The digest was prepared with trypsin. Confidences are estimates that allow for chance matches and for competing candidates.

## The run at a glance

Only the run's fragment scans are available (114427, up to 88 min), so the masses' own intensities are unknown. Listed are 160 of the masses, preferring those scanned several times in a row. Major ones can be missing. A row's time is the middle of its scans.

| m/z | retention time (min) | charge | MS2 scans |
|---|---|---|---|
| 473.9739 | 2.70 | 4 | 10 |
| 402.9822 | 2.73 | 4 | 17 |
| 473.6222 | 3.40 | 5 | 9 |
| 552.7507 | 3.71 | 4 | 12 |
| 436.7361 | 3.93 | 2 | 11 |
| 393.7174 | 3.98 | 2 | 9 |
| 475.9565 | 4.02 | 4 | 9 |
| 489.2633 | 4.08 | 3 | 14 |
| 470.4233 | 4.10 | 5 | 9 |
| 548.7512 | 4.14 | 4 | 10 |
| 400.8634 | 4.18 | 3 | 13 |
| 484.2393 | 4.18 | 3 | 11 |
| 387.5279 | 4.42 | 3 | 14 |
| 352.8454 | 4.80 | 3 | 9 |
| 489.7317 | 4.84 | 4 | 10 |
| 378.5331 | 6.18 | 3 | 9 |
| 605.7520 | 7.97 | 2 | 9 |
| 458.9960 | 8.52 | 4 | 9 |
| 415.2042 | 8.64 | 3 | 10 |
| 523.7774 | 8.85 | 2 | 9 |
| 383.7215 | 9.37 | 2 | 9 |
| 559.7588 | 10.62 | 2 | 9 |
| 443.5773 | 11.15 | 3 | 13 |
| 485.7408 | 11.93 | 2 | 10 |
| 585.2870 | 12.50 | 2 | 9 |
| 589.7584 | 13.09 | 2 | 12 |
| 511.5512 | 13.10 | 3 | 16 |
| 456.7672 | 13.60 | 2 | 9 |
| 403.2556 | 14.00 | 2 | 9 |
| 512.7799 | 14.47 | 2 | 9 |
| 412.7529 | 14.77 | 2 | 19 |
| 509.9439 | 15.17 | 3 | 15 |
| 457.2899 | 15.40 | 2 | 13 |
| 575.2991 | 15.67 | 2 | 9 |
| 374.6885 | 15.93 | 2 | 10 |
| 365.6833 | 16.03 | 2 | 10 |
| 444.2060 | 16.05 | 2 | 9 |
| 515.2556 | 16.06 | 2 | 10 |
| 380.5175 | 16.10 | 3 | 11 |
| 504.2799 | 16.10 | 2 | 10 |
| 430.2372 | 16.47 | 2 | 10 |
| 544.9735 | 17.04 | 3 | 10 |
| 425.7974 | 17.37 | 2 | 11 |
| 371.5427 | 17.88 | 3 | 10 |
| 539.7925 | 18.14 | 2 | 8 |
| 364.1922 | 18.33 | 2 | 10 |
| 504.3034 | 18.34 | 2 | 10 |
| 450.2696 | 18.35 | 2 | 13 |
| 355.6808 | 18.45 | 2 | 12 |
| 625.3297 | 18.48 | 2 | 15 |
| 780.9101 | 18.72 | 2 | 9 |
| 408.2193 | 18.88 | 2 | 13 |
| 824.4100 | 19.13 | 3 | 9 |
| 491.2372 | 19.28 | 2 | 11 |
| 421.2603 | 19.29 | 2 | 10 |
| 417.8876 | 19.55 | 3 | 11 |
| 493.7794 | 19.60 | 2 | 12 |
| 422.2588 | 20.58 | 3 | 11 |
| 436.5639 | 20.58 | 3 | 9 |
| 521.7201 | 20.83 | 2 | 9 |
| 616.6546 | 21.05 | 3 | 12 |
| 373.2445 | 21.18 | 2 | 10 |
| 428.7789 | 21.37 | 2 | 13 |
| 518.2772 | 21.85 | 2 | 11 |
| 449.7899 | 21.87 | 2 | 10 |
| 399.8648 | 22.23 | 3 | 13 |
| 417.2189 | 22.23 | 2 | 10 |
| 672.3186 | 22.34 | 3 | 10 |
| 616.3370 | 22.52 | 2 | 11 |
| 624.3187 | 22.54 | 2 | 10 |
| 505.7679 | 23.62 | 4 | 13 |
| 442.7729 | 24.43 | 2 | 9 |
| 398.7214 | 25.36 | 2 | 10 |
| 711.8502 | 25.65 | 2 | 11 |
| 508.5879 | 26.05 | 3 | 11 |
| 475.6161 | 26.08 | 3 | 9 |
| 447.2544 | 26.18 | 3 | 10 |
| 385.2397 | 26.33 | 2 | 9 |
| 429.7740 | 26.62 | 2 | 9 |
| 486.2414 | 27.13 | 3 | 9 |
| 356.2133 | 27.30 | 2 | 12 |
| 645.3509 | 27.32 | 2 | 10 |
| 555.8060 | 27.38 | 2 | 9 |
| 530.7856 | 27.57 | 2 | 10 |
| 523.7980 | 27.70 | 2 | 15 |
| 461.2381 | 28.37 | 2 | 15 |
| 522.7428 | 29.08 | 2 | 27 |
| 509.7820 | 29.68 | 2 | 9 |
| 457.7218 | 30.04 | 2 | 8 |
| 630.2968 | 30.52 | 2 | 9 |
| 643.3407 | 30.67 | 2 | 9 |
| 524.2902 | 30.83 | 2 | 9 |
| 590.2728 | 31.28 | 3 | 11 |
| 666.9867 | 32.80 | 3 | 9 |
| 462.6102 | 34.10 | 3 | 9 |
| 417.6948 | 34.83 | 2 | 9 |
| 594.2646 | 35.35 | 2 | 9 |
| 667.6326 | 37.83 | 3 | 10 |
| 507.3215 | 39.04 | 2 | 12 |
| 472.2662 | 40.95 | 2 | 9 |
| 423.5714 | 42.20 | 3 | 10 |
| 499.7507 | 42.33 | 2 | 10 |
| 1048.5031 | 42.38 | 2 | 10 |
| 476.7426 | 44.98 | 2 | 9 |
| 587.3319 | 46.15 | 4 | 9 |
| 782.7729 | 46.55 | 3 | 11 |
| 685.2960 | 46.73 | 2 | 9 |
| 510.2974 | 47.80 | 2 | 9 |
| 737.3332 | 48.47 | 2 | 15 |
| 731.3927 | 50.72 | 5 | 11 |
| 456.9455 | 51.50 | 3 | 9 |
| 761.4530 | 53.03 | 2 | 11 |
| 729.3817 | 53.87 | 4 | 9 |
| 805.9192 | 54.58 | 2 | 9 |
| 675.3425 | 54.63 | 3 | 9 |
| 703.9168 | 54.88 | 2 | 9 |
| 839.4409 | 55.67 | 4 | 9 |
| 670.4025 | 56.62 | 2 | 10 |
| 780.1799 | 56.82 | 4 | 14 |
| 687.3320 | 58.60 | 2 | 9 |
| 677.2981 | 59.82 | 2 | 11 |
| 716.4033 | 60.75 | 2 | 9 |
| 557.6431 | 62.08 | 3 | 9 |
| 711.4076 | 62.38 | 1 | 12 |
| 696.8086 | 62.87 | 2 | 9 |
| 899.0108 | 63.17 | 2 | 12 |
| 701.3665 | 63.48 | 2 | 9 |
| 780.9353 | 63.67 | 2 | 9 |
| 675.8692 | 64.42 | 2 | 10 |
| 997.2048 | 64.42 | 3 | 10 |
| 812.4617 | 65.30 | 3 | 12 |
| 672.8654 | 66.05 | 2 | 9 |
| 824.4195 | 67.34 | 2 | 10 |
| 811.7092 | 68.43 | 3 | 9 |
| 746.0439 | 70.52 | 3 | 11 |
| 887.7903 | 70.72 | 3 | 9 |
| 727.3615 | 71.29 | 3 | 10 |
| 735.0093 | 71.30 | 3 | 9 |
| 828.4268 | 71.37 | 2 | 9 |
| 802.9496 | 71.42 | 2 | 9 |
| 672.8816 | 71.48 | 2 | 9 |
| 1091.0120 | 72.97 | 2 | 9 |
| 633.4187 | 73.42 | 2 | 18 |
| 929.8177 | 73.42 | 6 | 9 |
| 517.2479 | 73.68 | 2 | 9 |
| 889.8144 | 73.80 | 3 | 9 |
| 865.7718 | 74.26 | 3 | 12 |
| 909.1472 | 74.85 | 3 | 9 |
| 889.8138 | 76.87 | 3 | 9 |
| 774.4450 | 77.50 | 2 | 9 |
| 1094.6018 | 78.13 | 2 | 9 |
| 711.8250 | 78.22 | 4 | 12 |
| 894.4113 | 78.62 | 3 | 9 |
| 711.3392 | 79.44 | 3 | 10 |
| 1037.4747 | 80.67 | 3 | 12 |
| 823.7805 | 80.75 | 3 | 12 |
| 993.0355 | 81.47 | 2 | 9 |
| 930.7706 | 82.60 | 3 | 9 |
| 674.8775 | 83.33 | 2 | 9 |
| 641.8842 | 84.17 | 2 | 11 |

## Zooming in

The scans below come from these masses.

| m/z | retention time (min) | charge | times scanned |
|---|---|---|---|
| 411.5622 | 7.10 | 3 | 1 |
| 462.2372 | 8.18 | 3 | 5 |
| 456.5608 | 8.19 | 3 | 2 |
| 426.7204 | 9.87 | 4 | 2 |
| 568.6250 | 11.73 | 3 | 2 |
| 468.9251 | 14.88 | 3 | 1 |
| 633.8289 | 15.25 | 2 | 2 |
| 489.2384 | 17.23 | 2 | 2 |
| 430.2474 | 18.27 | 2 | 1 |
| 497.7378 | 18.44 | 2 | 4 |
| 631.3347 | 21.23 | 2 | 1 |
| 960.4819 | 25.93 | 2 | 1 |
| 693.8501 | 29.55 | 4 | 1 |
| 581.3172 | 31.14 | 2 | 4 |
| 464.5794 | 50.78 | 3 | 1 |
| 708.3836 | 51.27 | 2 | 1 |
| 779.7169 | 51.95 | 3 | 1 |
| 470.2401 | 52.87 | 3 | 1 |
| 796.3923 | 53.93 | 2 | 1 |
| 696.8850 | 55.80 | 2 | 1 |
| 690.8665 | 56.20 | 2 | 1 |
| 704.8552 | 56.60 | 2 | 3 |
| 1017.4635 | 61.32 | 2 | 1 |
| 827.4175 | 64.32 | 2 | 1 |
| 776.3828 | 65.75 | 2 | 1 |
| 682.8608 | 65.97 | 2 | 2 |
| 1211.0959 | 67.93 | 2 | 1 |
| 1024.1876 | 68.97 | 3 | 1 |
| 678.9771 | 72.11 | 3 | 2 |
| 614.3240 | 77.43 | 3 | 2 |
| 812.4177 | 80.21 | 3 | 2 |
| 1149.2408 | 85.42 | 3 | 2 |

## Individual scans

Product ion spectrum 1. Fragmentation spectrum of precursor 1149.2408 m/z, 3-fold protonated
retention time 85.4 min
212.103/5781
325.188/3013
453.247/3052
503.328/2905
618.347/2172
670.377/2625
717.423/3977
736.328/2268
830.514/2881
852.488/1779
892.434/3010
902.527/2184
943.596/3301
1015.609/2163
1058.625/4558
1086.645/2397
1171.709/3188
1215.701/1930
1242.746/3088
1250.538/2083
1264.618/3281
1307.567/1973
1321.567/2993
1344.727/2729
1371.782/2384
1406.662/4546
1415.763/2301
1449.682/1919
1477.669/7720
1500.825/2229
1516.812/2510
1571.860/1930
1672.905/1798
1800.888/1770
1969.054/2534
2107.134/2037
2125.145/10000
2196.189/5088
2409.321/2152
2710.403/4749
First choice: no reliable match

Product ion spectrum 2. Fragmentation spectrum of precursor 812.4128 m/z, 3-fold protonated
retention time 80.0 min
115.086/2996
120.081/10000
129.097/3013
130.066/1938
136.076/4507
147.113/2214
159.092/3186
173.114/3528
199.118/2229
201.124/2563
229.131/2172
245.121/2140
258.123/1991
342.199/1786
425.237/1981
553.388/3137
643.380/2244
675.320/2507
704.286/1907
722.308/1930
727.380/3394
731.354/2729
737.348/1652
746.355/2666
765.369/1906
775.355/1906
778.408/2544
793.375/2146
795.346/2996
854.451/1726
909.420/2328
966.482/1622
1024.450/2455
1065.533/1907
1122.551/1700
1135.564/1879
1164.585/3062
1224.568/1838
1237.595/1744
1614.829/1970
First choice: IEVVAINDPFITVDYAAYM[+15.9949]FK
Estimated probability: 90%
Fragment matches: 120.081 = imm. F; 136.076 = imm. Y; 147.113 = y1; 342.199 = b3; 675.320 = y5; 746.355 = y6; 854.451 = b8; 909.420 = y7; 1024.450 = y8; 1224.568 = y10

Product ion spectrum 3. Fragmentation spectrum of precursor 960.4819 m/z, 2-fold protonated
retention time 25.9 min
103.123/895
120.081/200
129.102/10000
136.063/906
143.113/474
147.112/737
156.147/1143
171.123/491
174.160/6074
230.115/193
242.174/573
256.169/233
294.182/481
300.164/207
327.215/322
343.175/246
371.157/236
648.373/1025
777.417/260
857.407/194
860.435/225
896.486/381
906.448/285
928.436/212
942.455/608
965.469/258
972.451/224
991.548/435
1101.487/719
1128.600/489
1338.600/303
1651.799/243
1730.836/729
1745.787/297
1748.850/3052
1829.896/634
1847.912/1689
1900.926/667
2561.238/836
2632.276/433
First choice: AVPSGESYHTIEPGTVFK with an M+1 precursor
Estimated probability: 99%
Fragment matches: 120.081 = imm. F; 129.102 = y1-H2O; 147.112 = y1; 294.182 = y2; 371.157 = internal PSGE; 648.373 = y6; 777.417 = y7; 991.548 = y9; 1128.600 = y10; 1651.799 = y15; 1730.836 = y16-H2O; 1748.850 = y16; 1829.896 = y17-H2O; 1847.912 = y17

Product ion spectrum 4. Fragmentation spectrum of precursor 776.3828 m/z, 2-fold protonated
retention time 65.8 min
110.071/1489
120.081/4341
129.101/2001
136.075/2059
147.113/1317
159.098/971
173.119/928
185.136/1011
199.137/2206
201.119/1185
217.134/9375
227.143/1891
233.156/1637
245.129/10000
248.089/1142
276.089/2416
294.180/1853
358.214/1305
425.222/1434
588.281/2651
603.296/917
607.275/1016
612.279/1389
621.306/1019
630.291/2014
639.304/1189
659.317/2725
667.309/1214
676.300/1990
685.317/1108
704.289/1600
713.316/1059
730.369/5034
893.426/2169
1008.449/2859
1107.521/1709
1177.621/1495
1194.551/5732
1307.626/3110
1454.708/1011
First choice: PFISVDYAAYMFK
Estimated probability: 99%
Fragment matches: 120.081 = imm. F; 129.101 = y1-H2O; 136.075 = imm. Y; 147.113 = y1; 217.134 = a2; 245.129 = b2; 294.180 = y2; 358.214 = b3; 425.222 = y3; 588.281 = y4; 659.317 = y5; 730.369 = y6; 893.426 = b8; 1008.449 = y8; 1107.521 = y9; 1194.551 = y10; 1307.626 = y11; 1454.708 = y12

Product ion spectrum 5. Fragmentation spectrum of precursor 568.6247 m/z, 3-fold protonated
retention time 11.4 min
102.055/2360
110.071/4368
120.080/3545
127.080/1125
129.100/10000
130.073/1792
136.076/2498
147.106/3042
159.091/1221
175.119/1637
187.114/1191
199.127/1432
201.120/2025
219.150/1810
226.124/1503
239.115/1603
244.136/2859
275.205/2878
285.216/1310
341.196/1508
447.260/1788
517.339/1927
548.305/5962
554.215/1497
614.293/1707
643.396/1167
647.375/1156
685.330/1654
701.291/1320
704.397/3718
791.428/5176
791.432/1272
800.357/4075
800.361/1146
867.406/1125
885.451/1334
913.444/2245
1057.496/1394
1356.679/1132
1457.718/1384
First choice: VFTHEADLSGVTGDKK
Estimated probability: 99%
Fragment matches: 102.055 = imm. E; 110.071 = imm. H; 120.080 = imm. F; 219.150 = a2; 239.115 = internal TH; 275.205 = y2; 447.260 = y4; 548.305 = y5; 614.293 = b5; 647.375 = y6; 685.330 = b6; 704.397 = y7; 791.428 = y8; 800.357 = b7; 885.451 = a8; 913.444 = b8; 1057.496 = b10; 1356.679 = y13; 1457.718 = y14

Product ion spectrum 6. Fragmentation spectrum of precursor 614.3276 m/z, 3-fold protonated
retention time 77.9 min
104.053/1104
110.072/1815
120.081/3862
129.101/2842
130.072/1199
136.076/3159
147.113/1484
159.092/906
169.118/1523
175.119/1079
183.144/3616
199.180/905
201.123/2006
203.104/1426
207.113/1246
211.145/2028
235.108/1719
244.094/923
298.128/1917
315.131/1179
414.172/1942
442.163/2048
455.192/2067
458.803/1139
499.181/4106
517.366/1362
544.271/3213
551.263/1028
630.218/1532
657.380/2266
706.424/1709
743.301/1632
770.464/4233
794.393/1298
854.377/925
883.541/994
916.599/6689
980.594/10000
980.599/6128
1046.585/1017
First choice: QDAMDSLVPILLHM[+15.9949]LK with an M+1 precursor
Estimated probability: 90%
Fragment matches: 104.053 = imm. M; 110.072 = imm. H; 129.101 = y1-H2O; 147.113 = y1; 244.094 = b2; 315.131 = b3; 630.218 = b6-H2O; 657.380 = y5; 743.301 = b7-H2O; 770.464 = y6; 883.541 = y7; 916.599 = y8-CH4SO; 980.594 = y8

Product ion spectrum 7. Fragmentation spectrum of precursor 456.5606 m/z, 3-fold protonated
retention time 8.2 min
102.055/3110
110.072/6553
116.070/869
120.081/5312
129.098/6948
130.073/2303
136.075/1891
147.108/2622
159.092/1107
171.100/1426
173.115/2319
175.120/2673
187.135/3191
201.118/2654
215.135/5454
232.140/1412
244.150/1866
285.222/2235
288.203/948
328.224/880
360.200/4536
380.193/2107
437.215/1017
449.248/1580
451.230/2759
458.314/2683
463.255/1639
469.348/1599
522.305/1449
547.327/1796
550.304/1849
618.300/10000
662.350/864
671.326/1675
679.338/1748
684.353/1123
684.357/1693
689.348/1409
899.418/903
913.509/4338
First choice: IEHAVEAQ[-17.0265]FGAGR
Estimated probability: 75%
Fragment matches: 102.055 = imm. E; 110.072 = imm. H; 120.081 = imm. F; 175.120 = y1; 215.135 = a2; 232.140 = y2; 360.200 = y4; 380.193 = b3; 437.215 = internal EHAV; 451.230 = b4; 522.305 = a5; 550.304 = b5; 618.300 = y6; 679.338 = b6; 689.348 = y7

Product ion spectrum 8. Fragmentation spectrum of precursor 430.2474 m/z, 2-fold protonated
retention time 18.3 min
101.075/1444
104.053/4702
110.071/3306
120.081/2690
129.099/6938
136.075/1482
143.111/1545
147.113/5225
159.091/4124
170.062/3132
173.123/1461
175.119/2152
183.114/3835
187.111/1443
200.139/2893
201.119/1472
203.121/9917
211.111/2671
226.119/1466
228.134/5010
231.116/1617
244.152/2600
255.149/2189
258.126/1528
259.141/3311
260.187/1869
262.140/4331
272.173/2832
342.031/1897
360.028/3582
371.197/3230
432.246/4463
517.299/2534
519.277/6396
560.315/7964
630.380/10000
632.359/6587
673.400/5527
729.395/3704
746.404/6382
First choice: LNLSGIDK
Estimated probability: 99%
Fragment matches: 147.113 = y1; 200.139 = a2; 228.134 = b2; 262.140 = y2; 432.246 = y4; 519.277 = y5; 632.359 = y6; 746.404 = y7

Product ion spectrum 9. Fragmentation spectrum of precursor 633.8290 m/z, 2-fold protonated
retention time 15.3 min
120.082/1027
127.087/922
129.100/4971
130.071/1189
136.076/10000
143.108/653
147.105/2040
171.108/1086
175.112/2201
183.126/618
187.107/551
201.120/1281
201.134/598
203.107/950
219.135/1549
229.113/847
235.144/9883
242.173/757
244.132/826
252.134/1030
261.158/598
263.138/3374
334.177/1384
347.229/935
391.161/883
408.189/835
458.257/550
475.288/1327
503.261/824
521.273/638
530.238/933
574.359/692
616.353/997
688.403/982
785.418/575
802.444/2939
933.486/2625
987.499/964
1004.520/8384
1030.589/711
First choice: YVAMNNVQSIK
Estimated probability: 99%
Fragment matches: 136.076 = imm. Y; 235.144 = a2; 263.138 = b2; 334.177 = b3; 347.229 = y3; 458.257 = y4-NH3; 475.288 = y4; 574.359 = y5; 688.403 = y6; 785.418 = y7-NH3; 802.444 = y7; 933.486 = y8; 987.499 = y9-NH3; 1004.520 = y9

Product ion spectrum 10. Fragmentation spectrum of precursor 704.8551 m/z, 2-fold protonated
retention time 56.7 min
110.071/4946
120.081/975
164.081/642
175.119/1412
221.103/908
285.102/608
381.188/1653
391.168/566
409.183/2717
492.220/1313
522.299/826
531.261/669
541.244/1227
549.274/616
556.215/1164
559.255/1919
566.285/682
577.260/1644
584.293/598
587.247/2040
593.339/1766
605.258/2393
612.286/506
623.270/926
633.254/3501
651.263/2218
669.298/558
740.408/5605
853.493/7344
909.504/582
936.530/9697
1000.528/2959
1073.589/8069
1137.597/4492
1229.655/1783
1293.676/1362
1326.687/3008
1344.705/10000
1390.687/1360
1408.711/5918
First choice: N[+0.9840]GVHM[+15.9949]IFASFIR
Estimated probability: 98%
Fragment matches: 110.071 = imm. H; 120.081 = imm. F; 175.119 = y1; 381.188 = a4; 391.168 = b4-H2O; 409.183 = b4; 492.220 = b5-CH4SO; 522.299 = y4; 556.215 = b5; 593.339 = y5; 669.298 = b6; 740.408 = y6; 853.493 = y7; 936.530 = y8-CH4SO; 1000.528 = y8; 1073.589 = y9-CH4SO; 1137.597 = y9; 1293.676 = y11; 1408.711 = parent

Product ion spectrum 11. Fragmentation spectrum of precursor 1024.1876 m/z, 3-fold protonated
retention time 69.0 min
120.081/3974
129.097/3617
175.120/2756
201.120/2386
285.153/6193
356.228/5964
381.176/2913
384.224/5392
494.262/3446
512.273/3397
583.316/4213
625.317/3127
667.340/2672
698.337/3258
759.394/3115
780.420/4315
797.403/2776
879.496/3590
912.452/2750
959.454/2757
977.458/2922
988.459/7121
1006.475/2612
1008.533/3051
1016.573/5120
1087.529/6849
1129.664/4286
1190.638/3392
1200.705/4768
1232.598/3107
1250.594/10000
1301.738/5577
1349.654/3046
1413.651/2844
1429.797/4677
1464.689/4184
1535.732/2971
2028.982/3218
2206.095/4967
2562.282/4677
First choice: TTFGVVQEPFLVALSEKDEFTPENVDR with an M+3 precursor
Estimated probability: 40%
Fragment matches: 120.081 = imm. F; 175.120 = y1; 959.454 = y8-H2O; 977.458 = y8; 1349.654 = y11; 2206.095 = y19; 2562.282 = y22

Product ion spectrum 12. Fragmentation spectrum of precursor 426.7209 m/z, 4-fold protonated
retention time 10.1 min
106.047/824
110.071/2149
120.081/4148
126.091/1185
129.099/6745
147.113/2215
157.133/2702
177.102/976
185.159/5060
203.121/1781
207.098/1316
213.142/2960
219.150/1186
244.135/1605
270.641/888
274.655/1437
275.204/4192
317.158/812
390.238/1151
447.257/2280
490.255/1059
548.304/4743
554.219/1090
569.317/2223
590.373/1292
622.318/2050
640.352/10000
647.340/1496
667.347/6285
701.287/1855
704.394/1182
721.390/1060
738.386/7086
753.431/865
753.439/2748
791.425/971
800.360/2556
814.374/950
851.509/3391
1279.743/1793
The same neutral mass as scan 5, in a different charge state. The peaks in common include that scan's b7, y2, y4, y5, y7 and y8.
First choice: VFTHEADLSGVTGDKK
Estimated probability: 99%
Fragment matches: 110.071 = imm. H; 120.081 = imm. F; 147.113 = y1; 219.150 = a2; 274.655 = y5 2+; 275.204 = y2; 390.238 = y3; 447.257 = y4; 548.304 = y5; 704.394 = y7; 791.425 = y8; 800.360 = b7

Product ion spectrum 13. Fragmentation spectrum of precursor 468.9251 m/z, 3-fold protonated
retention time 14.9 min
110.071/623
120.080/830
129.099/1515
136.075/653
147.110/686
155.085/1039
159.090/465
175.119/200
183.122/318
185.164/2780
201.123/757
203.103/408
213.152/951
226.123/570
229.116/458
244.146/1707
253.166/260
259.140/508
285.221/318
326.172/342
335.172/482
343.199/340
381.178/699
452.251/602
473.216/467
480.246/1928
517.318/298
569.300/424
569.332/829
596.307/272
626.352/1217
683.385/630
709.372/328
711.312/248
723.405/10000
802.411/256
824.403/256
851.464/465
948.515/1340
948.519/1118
First choice: VENLPGYDQLKK with an M+1 precursor
Estimated probability: 65%
Fragment matches: 136.075 = imm. Y; 147.110 = y1; 201.123 = a2; 229.116 = b2; 851.464 = y7; 948.515 = y8

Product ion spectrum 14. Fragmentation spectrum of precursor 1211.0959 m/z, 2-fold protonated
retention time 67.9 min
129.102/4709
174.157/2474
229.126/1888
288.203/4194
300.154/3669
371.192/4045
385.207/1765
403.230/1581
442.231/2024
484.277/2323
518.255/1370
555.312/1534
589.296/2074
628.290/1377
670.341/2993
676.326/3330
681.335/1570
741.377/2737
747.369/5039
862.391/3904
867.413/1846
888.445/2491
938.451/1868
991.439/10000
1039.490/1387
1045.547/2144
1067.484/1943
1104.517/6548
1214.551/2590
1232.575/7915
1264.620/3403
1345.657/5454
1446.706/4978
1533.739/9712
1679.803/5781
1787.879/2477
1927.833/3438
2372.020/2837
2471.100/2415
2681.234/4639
First choice: VEAALADAFSTLQIEDASADDLR
Estimated probability: 99%
Fragment matches: 288.203 = y2; 300.154 = b3; 371.192 = b4; 385.207 = internal EAAL; 403.230 = y3; 484.277 = b5; 518.255 = y4; 555.312 = b6; 589.296 = y5; 670.341 = b7; 676.326 = y6; 741.377 = b8; 747.369 = y7; 862.391 = y8; 867.413 = y16-H2O 2+; 888.445 = b9; 991.439 = y9; 1104.517 = y10; 1232.575 = y11; 1345.657 = y12; 1446.706 = y13; 1533.739 = y14

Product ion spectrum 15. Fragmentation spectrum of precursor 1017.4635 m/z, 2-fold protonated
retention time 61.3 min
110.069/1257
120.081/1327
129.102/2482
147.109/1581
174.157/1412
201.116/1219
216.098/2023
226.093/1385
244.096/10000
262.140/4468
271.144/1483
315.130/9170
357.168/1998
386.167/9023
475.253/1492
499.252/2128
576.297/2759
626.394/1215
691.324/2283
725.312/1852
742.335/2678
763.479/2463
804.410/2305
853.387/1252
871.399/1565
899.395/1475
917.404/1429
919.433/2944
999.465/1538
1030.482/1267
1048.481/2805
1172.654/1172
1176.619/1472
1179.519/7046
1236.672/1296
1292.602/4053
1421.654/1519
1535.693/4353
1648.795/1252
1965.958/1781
First choice: NEAAINEIMEDLDTNVDK
Estimated probability: 90%
Fragment matches: 129.102 = y1-H2O; 216.098 = a2; 244.096 = b2; 262.140 = y2; 315.130 = b3; 386.167 = b4; 475.253 = y4; 499.252 = b5; 576.297 = y5; 691.324 = y6; 725.312 = b7-NH3; 742.335 = b7; 804.410 = y7; 919.433 = y8; 1030.482 = y9-H2O; 1048.481 = y9; 1179.519 = y10; 1292.602 = y11; 1421.654 = y12; 1535.693 = y13; 1648.795 = y14

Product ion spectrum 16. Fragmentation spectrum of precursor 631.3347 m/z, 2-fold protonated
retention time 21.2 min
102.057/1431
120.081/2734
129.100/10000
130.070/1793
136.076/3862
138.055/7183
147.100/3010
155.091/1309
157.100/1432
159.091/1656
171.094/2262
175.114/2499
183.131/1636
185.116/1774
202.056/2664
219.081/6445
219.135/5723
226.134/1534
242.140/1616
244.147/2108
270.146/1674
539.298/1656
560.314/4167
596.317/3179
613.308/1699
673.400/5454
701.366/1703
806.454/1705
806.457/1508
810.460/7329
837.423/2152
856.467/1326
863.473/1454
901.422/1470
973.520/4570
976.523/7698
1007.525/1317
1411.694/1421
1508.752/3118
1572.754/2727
First choice: SSIYHLLANSR with an M+1 precursor
Estimated probability: 80%
Fragment matches: 136.076 = imm. Y; 270.146 = b3-H2O; 560.314 = y5; 673.400 = y6; 701.366 = b6; 810.460 = y7; 973.520 = y8

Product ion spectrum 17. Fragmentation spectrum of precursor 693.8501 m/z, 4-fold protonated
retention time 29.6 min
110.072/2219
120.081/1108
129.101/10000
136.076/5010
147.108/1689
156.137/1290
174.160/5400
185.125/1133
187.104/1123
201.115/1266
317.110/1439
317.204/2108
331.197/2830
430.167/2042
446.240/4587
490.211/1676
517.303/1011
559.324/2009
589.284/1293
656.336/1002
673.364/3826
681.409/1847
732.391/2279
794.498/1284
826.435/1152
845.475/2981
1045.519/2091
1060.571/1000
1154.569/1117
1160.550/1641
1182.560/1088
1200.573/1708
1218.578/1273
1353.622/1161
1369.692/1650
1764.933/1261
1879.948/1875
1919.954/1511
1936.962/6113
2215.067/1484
First choice: AGIRPVSIASYNHLGNNDGYNLSSPR
Estimated probability: 90%
Fragment matches: 110.072 = imm. H; 136.076 = imm. Y; 446.240 = y4; 559.324 = y5; 656.336 = y6-NH3; 673.364 = y6; 681.409 = b7; 794.498 = b8; 1218.578 = y11-H2O; 1764.933 = b17; 1879.948 = b18; 1919.954 = b19-NH3; 1936.962 = b19

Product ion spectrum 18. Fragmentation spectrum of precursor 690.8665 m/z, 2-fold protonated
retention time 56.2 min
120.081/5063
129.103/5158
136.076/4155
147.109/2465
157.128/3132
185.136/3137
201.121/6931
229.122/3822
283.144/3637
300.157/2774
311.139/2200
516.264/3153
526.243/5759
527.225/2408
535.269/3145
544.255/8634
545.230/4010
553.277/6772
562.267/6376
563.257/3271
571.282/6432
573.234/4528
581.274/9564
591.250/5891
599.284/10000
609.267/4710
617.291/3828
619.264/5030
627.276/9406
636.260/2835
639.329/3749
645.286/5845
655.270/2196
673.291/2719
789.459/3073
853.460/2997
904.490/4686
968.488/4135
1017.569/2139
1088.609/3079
First choice: EVALN[+0.9840]TIIFM[+15.9949]GR
Estimated probability: 99%
Fragment matches: 120.081 = imm. F; 201.121 = a2; 229.122 = b2; 300.157 = b3; 526.243 = y4; 639.329 = y5; 789.459 = y7-CH4SO; 853.460 = y7; 904.490 = y8-CH4SO; 968.488 = y8; 1017.569 = y9-CH4SO; 1088.609 = y10-CH4SO

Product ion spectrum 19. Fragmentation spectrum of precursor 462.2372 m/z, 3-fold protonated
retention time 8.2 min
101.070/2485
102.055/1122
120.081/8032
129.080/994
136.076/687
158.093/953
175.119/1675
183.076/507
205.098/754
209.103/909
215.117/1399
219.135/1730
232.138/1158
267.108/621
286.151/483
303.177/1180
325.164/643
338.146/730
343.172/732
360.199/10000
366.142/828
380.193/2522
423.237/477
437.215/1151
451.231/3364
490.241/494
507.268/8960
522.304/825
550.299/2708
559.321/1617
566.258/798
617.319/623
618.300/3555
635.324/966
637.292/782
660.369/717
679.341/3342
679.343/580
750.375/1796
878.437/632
First choice: IEHAVEAQFGAGR
Estimated probability: 99%
Fragment matches: 101.070 = imm. Q; 102.055 = imm. E; 120.081 = imm. F; 158.093 = y1-NH3; 175.119 = y1; 205.098 = internal FG; 209.103 = internal HA; 215.117 = y2-NH3; 232.138 = y2; 267.108 = internal EH; 286.151 = y3-NH3; 303.177 = y3; 338.146 = internal EHA; 343.172 = y4-NH3; 360.199 = y4; 380.193 = b3; 423.237 = a4; 437.215 = internal EHAV; 451.231 = b4; 490.241 = y5-NH3; 507.268 = y5; 522.304 = a5; 550.299 = b5; 618.300 = y6-NH3; 635.324 = y6; 679.341 = b6; 750.375 = b7; 878.437 = b8

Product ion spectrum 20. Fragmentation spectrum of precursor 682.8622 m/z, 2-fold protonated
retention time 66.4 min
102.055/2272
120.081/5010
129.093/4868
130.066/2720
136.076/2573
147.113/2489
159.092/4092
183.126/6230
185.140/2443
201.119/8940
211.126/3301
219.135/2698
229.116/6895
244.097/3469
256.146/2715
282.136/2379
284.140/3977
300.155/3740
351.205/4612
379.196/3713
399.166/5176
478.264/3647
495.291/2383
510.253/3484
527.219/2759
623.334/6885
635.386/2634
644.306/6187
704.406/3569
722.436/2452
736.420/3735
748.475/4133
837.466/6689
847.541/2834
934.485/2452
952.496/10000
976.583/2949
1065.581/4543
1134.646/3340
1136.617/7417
Relative to scan 18, this peptide measures about 16.01 Da lighter. The peaks in common include scan 18's b2 and b3. Moved by the same mass: scan 18's y5 to 623.334, y7 to 837.466, y8 to 952.496.
First choice: EVALN[+0.9840]TIIFMGR
Estimated probability: 98%
Fragment matches: 102.055 = a1; 120.081 = imm. F; 229.116 = b2; 300.155 = b3; 510.253 = y4; 623.334 = y5; 736.420 = y6; 837.466 = y7; 934.485 = y8-H2O; 952.496 = y8; 1065.581 = y9; 1136.617 = y10

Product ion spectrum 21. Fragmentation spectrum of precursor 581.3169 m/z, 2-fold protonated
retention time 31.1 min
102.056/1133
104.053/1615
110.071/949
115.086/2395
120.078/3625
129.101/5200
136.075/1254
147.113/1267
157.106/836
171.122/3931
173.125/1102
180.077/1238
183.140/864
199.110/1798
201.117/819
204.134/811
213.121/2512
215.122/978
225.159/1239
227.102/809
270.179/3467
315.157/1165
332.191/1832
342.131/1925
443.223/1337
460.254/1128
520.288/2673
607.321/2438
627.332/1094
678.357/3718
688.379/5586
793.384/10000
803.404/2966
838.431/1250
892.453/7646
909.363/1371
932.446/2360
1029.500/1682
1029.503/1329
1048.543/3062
First choice: LGVVDAFQQGK
Estimated probability: 99%
Fragment matches: 129.101 = y1-H2O; 147.113 = y1; 204.134 = y2; 270.179 = b3; 332.191 = y3; 443.223 = y4-NH3; 460.254 = y4; 607.321 = y5; 678.357 = y6; 793.384 = y7; 892.453 = y8; 1048.543 = y10

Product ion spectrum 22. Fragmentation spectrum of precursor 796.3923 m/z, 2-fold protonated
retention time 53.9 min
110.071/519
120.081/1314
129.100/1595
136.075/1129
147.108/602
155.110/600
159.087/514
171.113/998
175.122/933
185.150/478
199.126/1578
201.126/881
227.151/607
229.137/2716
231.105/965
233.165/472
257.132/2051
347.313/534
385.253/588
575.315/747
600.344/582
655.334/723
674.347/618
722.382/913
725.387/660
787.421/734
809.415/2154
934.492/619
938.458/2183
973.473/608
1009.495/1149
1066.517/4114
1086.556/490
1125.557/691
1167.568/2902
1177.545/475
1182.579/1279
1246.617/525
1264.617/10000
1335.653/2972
First choice: IFM[+15.9949]GPEAIYETFR with an M+2 precursor
Estimated probability: 65%
Fragment matches: 120.081 = imm. F; 136.075 = imm. Y; 175.122 = y1; 233.165 = a2; 1125.557 = y9; 1182.579 = y10

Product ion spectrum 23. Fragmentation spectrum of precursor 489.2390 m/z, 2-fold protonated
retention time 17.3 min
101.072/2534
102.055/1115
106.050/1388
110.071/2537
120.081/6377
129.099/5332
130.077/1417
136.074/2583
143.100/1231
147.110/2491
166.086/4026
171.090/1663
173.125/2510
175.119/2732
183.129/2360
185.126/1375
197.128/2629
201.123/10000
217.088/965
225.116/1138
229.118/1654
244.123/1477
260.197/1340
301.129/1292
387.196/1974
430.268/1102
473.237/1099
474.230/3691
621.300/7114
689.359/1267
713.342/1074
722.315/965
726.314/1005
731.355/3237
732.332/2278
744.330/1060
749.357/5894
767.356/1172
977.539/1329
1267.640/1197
First choice: DIQFSPDR
Estimated probability: 99%
Fragment matches: 101.072 = imm. Q; 120.081 = imm. F; 175.119 = y1; 201.123 = a2; 229.118 = b2; 387.196 = y3; 474.230 = y4; 621.300 = y5; 732.332 = y6-NH3; 749.357 = y6

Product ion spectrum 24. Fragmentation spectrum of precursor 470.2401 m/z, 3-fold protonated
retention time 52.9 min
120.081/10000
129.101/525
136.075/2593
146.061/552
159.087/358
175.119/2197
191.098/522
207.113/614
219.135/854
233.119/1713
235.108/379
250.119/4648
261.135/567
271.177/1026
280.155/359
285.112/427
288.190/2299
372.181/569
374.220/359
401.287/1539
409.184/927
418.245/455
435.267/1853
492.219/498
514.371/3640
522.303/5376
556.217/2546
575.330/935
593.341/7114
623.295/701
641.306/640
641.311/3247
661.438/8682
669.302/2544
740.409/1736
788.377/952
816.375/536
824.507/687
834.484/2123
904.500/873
Same neutral mass as scan 10, at another charge, but 4 min earlier. The peaks in common include scan 10's b4, b5, b6, y1, y4, y5 and y6.
First choice: N[+0.9840]GVHM[+15.9949]IFASFIR
Estimated probability: 95%
Fragment matches: 120.081 = imm. F; 175.119 = y1; 207.113 = internal SF-CO; 235.108 = internal SF; 271.177 = y2-NH3; 409.184 = b4; 418.245 = y3-NH3; 435.267 = y3; 492.219 = b5-CH4SO; 522.303 = y4; 556.217 = b5; 575.330 = y5-H2O; 593.341 = y5; 641.306 = a6; 669.302 = b6; 740.409 = y6; 788.377 = a7; 816.375 = b7

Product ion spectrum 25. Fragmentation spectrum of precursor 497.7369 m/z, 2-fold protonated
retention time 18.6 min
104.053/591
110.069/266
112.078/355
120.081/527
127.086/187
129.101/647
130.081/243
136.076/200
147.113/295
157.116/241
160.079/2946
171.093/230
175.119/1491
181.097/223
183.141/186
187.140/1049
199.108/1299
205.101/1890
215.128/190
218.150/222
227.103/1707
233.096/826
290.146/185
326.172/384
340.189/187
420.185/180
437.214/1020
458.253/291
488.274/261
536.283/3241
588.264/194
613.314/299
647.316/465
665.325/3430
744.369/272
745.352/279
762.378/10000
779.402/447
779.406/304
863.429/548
First choice: MTPEVFDR
Estimated probability: 99%
Fragment matches: 104.053 = imm. M; 120.081 = imm. F; 175.119 = y1; 181.097 = internal TP-H2O; 199.108 = internal TP; 205.101 = a2; 227.103 = internal PE; 233.096 = b2; 290.146 = y2; 326.172 = internal PEV; 420.185 = y3-NH3; 437.214 = y3; 536.283 = y4; 588.264 = internal PEVFD; 647.316 = y5-H2O; 665.325 = y5; 744.369 = y6-H2O; 745.352 = y6-NH3; 762.378 = y6; 863.429 = y7

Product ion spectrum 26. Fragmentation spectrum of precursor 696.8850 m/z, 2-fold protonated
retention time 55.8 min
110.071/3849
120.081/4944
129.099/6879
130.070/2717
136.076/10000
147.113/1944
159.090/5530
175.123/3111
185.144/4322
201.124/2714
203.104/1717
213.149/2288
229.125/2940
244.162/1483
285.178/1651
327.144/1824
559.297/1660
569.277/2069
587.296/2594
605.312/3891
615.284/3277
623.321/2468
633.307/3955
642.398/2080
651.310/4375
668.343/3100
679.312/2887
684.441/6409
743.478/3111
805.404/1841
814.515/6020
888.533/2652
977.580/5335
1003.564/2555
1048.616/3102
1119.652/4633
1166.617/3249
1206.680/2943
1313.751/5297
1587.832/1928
First choice: WSAAYATGLLLAR
Estimated probability: 50%
Other contenders: WSAAYATGLLIAR (50%)
Fragment matches (best match): 136.076 = imm. Y; 159.090 = imm. W; 327.144 = b3-H2O; 743.478 = y7; 814.515 = y8; 977.580 = y9; 1048.616 = y10; 1119.652 = y11; 1206.680 = y12

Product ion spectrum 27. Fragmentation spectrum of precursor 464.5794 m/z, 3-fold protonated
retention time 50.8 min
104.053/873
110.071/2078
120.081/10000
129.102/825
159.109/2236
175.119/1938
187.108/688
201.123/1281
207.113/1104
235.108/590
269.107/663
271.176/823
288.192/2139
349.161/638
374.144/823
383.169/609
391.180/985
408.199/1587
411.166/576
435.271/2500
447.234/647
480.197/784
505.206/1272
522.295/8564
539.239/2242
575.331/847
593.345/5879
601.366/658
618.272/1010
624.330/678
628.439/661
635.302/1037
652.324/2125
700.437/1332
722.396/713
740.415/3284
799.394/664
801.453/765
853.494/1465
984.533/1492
Compared with scan 10, this peptide measures about 16.98 Da lighter. The peaks in common include that scan's y1, y5, y6 and y7. Moved by the same mass: scan 10's b5 to 539.239, b6 to 652.324.
First choice: NGVHMIFASFIR
Estimated probability: 99%
Fragment matches: 104.053 = imm. M; 110.071 = imm. H; 120.081 = imm. F; 175.119 = y1; 207.113 = internal SF-CO; 235.108 = internal SF; 269.107 = internal HM; 271.176 = y2-NH3; 408.199 = b4; 435.271 = y3; 539.239 = b5; 575.331 = y5-H2O; 593.345 = y5; 624.330 = a6; 635.302 = b6-NH3; 652.324 = b6; 722.396 = y6-H2O; 740.415 = y6; 799.394 = b7; 853.494 = y7; 984.533 = y8

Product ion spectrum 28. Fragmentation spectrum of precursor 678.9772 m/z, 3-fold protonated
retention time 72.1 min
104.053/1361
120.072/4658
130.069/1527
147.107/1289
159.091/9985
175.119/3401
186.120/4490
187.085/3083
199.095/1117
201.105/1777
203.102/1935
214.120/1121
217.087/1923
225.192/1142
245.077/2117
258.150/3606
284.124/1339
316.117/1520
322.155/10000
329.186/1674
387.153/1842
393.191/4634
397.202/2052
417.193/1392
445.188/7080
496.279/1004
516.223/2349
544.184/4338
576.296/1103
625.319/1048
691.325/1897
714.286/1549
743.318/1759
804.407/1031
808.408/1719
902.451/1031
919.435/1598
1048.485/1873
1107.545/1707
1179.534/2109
Compared with scan 15, this peptide measures about 1.00 Da heavier. The peaks in common include scan 15's y5, y6, y7, y8, y9 and y10. Shifted by that mass: scan 15's b7 to 743.318.
First choice: N[+0.9840]EAAINEIMEDLDTNVDK
Estimated probability: 95%
Fragment matches: 104.053 = imm. M; 245.077 = b2; 316.117 = b3; 387.153 = b4; 516.223 = y9-NH3 2+; 576.296 = y5; 691.325 = y6; 743.318 = b7; 804.407 = y7; 919.435 = y8; 1048.485 = y9; 1179.534 = y10

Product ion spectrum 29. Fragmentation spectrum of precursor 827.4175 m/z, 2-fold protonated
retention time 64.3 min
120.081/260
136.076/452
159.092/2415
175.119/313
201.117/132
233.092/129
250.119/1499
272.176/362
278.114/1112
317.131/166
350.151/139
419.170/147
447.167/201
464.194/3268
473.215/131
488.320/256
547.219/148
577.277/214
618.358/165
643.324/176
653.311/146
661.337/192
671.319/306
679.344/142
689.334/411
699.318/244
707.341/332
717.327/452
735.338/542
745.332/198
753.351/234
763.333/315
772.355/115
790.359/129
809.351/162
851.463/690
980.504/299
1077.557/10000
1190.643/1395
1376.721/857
First choice: NYWIPEAYESLIR
Estimated probability: 99%
Fragment matches: 136.076 = imm. Y; 159.092 = imm. W; 175.119 = y1; 250.119 = a2; 278.114 = b2; 350.151 = internal YW; 447.167 = b3-NH3; 464.194 = b3; 488.320 = y4; 577.277 = b4; 851.463 = y7; 980.504 = y8; 1077.557 = y9; 1190.643 = y10; 1376.721 = y11

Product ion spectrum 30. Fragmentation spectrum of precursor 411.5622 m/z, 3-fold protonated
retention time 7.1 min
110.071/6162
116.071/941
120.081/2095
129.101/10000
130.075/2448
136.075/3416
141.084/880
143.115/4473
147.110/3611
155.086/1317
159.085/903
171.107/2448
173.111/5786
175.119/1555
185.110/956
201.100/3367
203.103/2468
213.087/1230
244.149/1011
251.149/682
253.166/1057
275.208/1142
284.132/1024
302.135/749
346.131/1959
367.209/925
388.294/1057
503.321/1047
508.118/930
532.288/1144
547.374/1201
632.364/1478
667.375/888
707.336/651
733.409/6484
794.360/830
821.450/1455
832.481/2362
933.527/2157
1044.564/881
First choice: VAETVTEDLKK
Estimated probability: 99%
Fragment matches: 147.110 = y1; 275.208 = y2; 302.135 = internal AET; 367.209 = y6 2+; 388.294 = y3; 503.321 = y4; 632.364 = y5; 733.409 = y6; 832.481 = y7; 933.527 = y8; 1044.564 = y9-H2O

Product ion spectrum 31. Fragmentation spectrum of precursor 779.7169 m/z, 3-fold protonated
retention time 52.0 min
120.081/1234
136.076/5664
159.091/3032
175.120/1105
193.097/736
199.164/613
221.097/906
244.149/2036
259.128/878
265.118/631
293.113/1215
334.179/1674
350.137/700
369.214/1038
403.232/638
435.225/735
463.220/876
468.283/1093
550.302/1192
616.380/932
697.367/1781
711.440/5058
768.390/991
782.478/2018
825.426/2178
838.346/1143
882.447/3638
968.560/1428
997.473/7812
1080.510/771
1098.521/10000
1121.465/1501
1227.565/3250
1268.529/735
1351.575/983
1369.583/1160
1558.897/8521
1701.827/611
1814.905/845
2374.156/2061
First choice: GWGEAAHEPADFTWAPSLAVPK
Estimated probability: 90%
Fragment matches: 120.081 = imm. F; 159.091 = imm. W; 369.214 = internal APSL; 468.283 = internal PSLAV; 711.440 = y7; 782.478 = y8; 838.346 = b8; 968.560 = y9; 1121.465 = b11; 1268.529 = b12; 1351.575 = b13-H2O; 1369.583 = b13

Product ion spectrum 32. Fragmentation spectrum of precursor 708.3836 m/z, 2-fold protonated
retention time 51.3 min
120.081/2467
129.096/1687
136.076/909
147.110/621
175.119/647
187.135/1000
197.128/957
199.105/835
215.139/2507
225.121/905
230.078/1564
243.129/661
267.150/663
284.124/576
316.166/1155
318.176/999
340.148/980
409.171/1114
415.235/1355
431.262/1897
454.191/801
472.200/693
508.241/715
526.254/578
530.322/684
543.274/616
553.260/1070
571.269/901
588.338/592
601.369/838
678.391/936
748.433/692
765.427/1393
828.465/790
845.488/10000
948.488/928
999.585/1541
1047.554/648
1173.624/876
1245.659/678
First choice: ELDNVPFAVLGNK
Estimated probability: 99%
Fragment matches: 120.081 = imm. F; 197.128 = internal VP; 215.139 = a2; 225.121 = b2-H2O; 230.078 = internal DN; 316.166 = internal PFA; 318.176 = y3; 340.148 = b3-H2O; 415.235 = internal VPFA; 431.262 = y4; 454.191 = b4-H2O; 472.200 = b4; 530.322 = y5; 543.274 = a5; 553.260 = b5-H2O; 571.269 = b5; 601.369 = y6; 748.433 = y7; 828.465 = y8-NH3; 845.488 = y8; 1173.624 = y11

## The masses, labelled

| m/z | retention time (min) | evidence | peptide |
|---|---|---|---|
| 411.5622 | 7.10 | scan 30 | VAETVTEDLKK |
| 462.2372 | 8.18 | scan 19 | IEHAVEAQFGAGR |
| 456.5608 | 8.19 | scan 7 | IEHAVEAQ[-17.0265]FGAGR (uncertain) |
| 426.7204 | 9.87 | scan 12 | VFTHEADLSGVTGDKK |
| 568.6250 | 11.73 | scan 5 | VFTHEADLSGVTGDKK |
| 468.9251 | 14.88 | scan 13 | VENLPGYDQLKK with an M+1 precursor (uncertain) |
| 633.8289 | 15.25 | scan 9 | YVAMNNVQSIK |
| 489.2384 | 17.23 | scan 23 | DIQFSPDR |
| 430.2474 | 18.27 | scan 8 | LNLSGIDK |
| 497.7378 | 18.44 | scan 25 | MTPEVFDR |
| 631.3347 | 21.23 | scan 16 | SSIYHLLANSR with an M+1 precursor (uncertain) |
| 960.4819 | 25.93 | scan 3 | AVPSGESYHTIEPGTVFK with an M+1 precursor |
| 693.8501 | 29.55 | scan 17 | AGIRPVSIASYNHLGNNDGYNLSSPR |
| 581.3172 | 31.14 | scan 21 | LGVVDAFQQGK |
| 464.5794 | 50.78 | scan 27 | NGVHMIFASFIR |
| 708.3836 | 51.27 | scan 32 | ELDNVPFAVLGNK |
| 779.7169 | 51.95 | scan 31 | GWGEAAHEPADFTWAPSLAVPK |
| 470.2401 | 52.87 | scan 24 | N[+0.9840]GVHM[+15.9949]IFASFIR |
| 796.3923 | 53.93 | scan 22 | IFM[+15.9949]GPEAIYETFR with an M+2 precursor (uncertain) |
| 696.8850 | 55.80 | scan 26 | WSAAYATGLLLAR (I or L uncertain) |
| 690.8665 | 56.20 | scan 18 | EVALN[+0.9840]TIIFM[+15.9949]GR |
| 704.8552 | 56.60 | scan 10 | N[+0.9840]GVHM[+15.9949]IFASFIR |
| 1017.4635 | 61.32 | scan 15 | NEAAINEIMEDLDTNVDK |
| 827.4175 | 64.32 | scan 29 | NYWIPEAYESLIR |
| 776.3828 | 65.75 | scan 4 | PFISVDYAAYMFK |
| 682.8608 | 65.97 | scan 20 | EVALN[+0.9840]TIIFMGR |
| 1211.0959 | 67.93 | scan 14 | VEAALADAFSTLQIEDASADDLR |
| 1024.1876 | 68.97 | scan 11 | TTFGVVQEPFLVALSEKDEFTPENVDR with an M+3 precursor (only a guess) |
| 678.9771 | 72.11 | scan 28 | N[+0.9840]EAAINEIMEDLDTNVDK |
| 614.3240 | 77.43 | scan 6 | QDAMDSLVPILLHM[+15.9949]LK with an M+1 precursor |
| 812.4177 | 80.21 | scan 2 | IEVVAINDPFITVDYAAYM[+15.9949]FK |
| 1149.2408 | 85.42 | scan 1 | unassigned |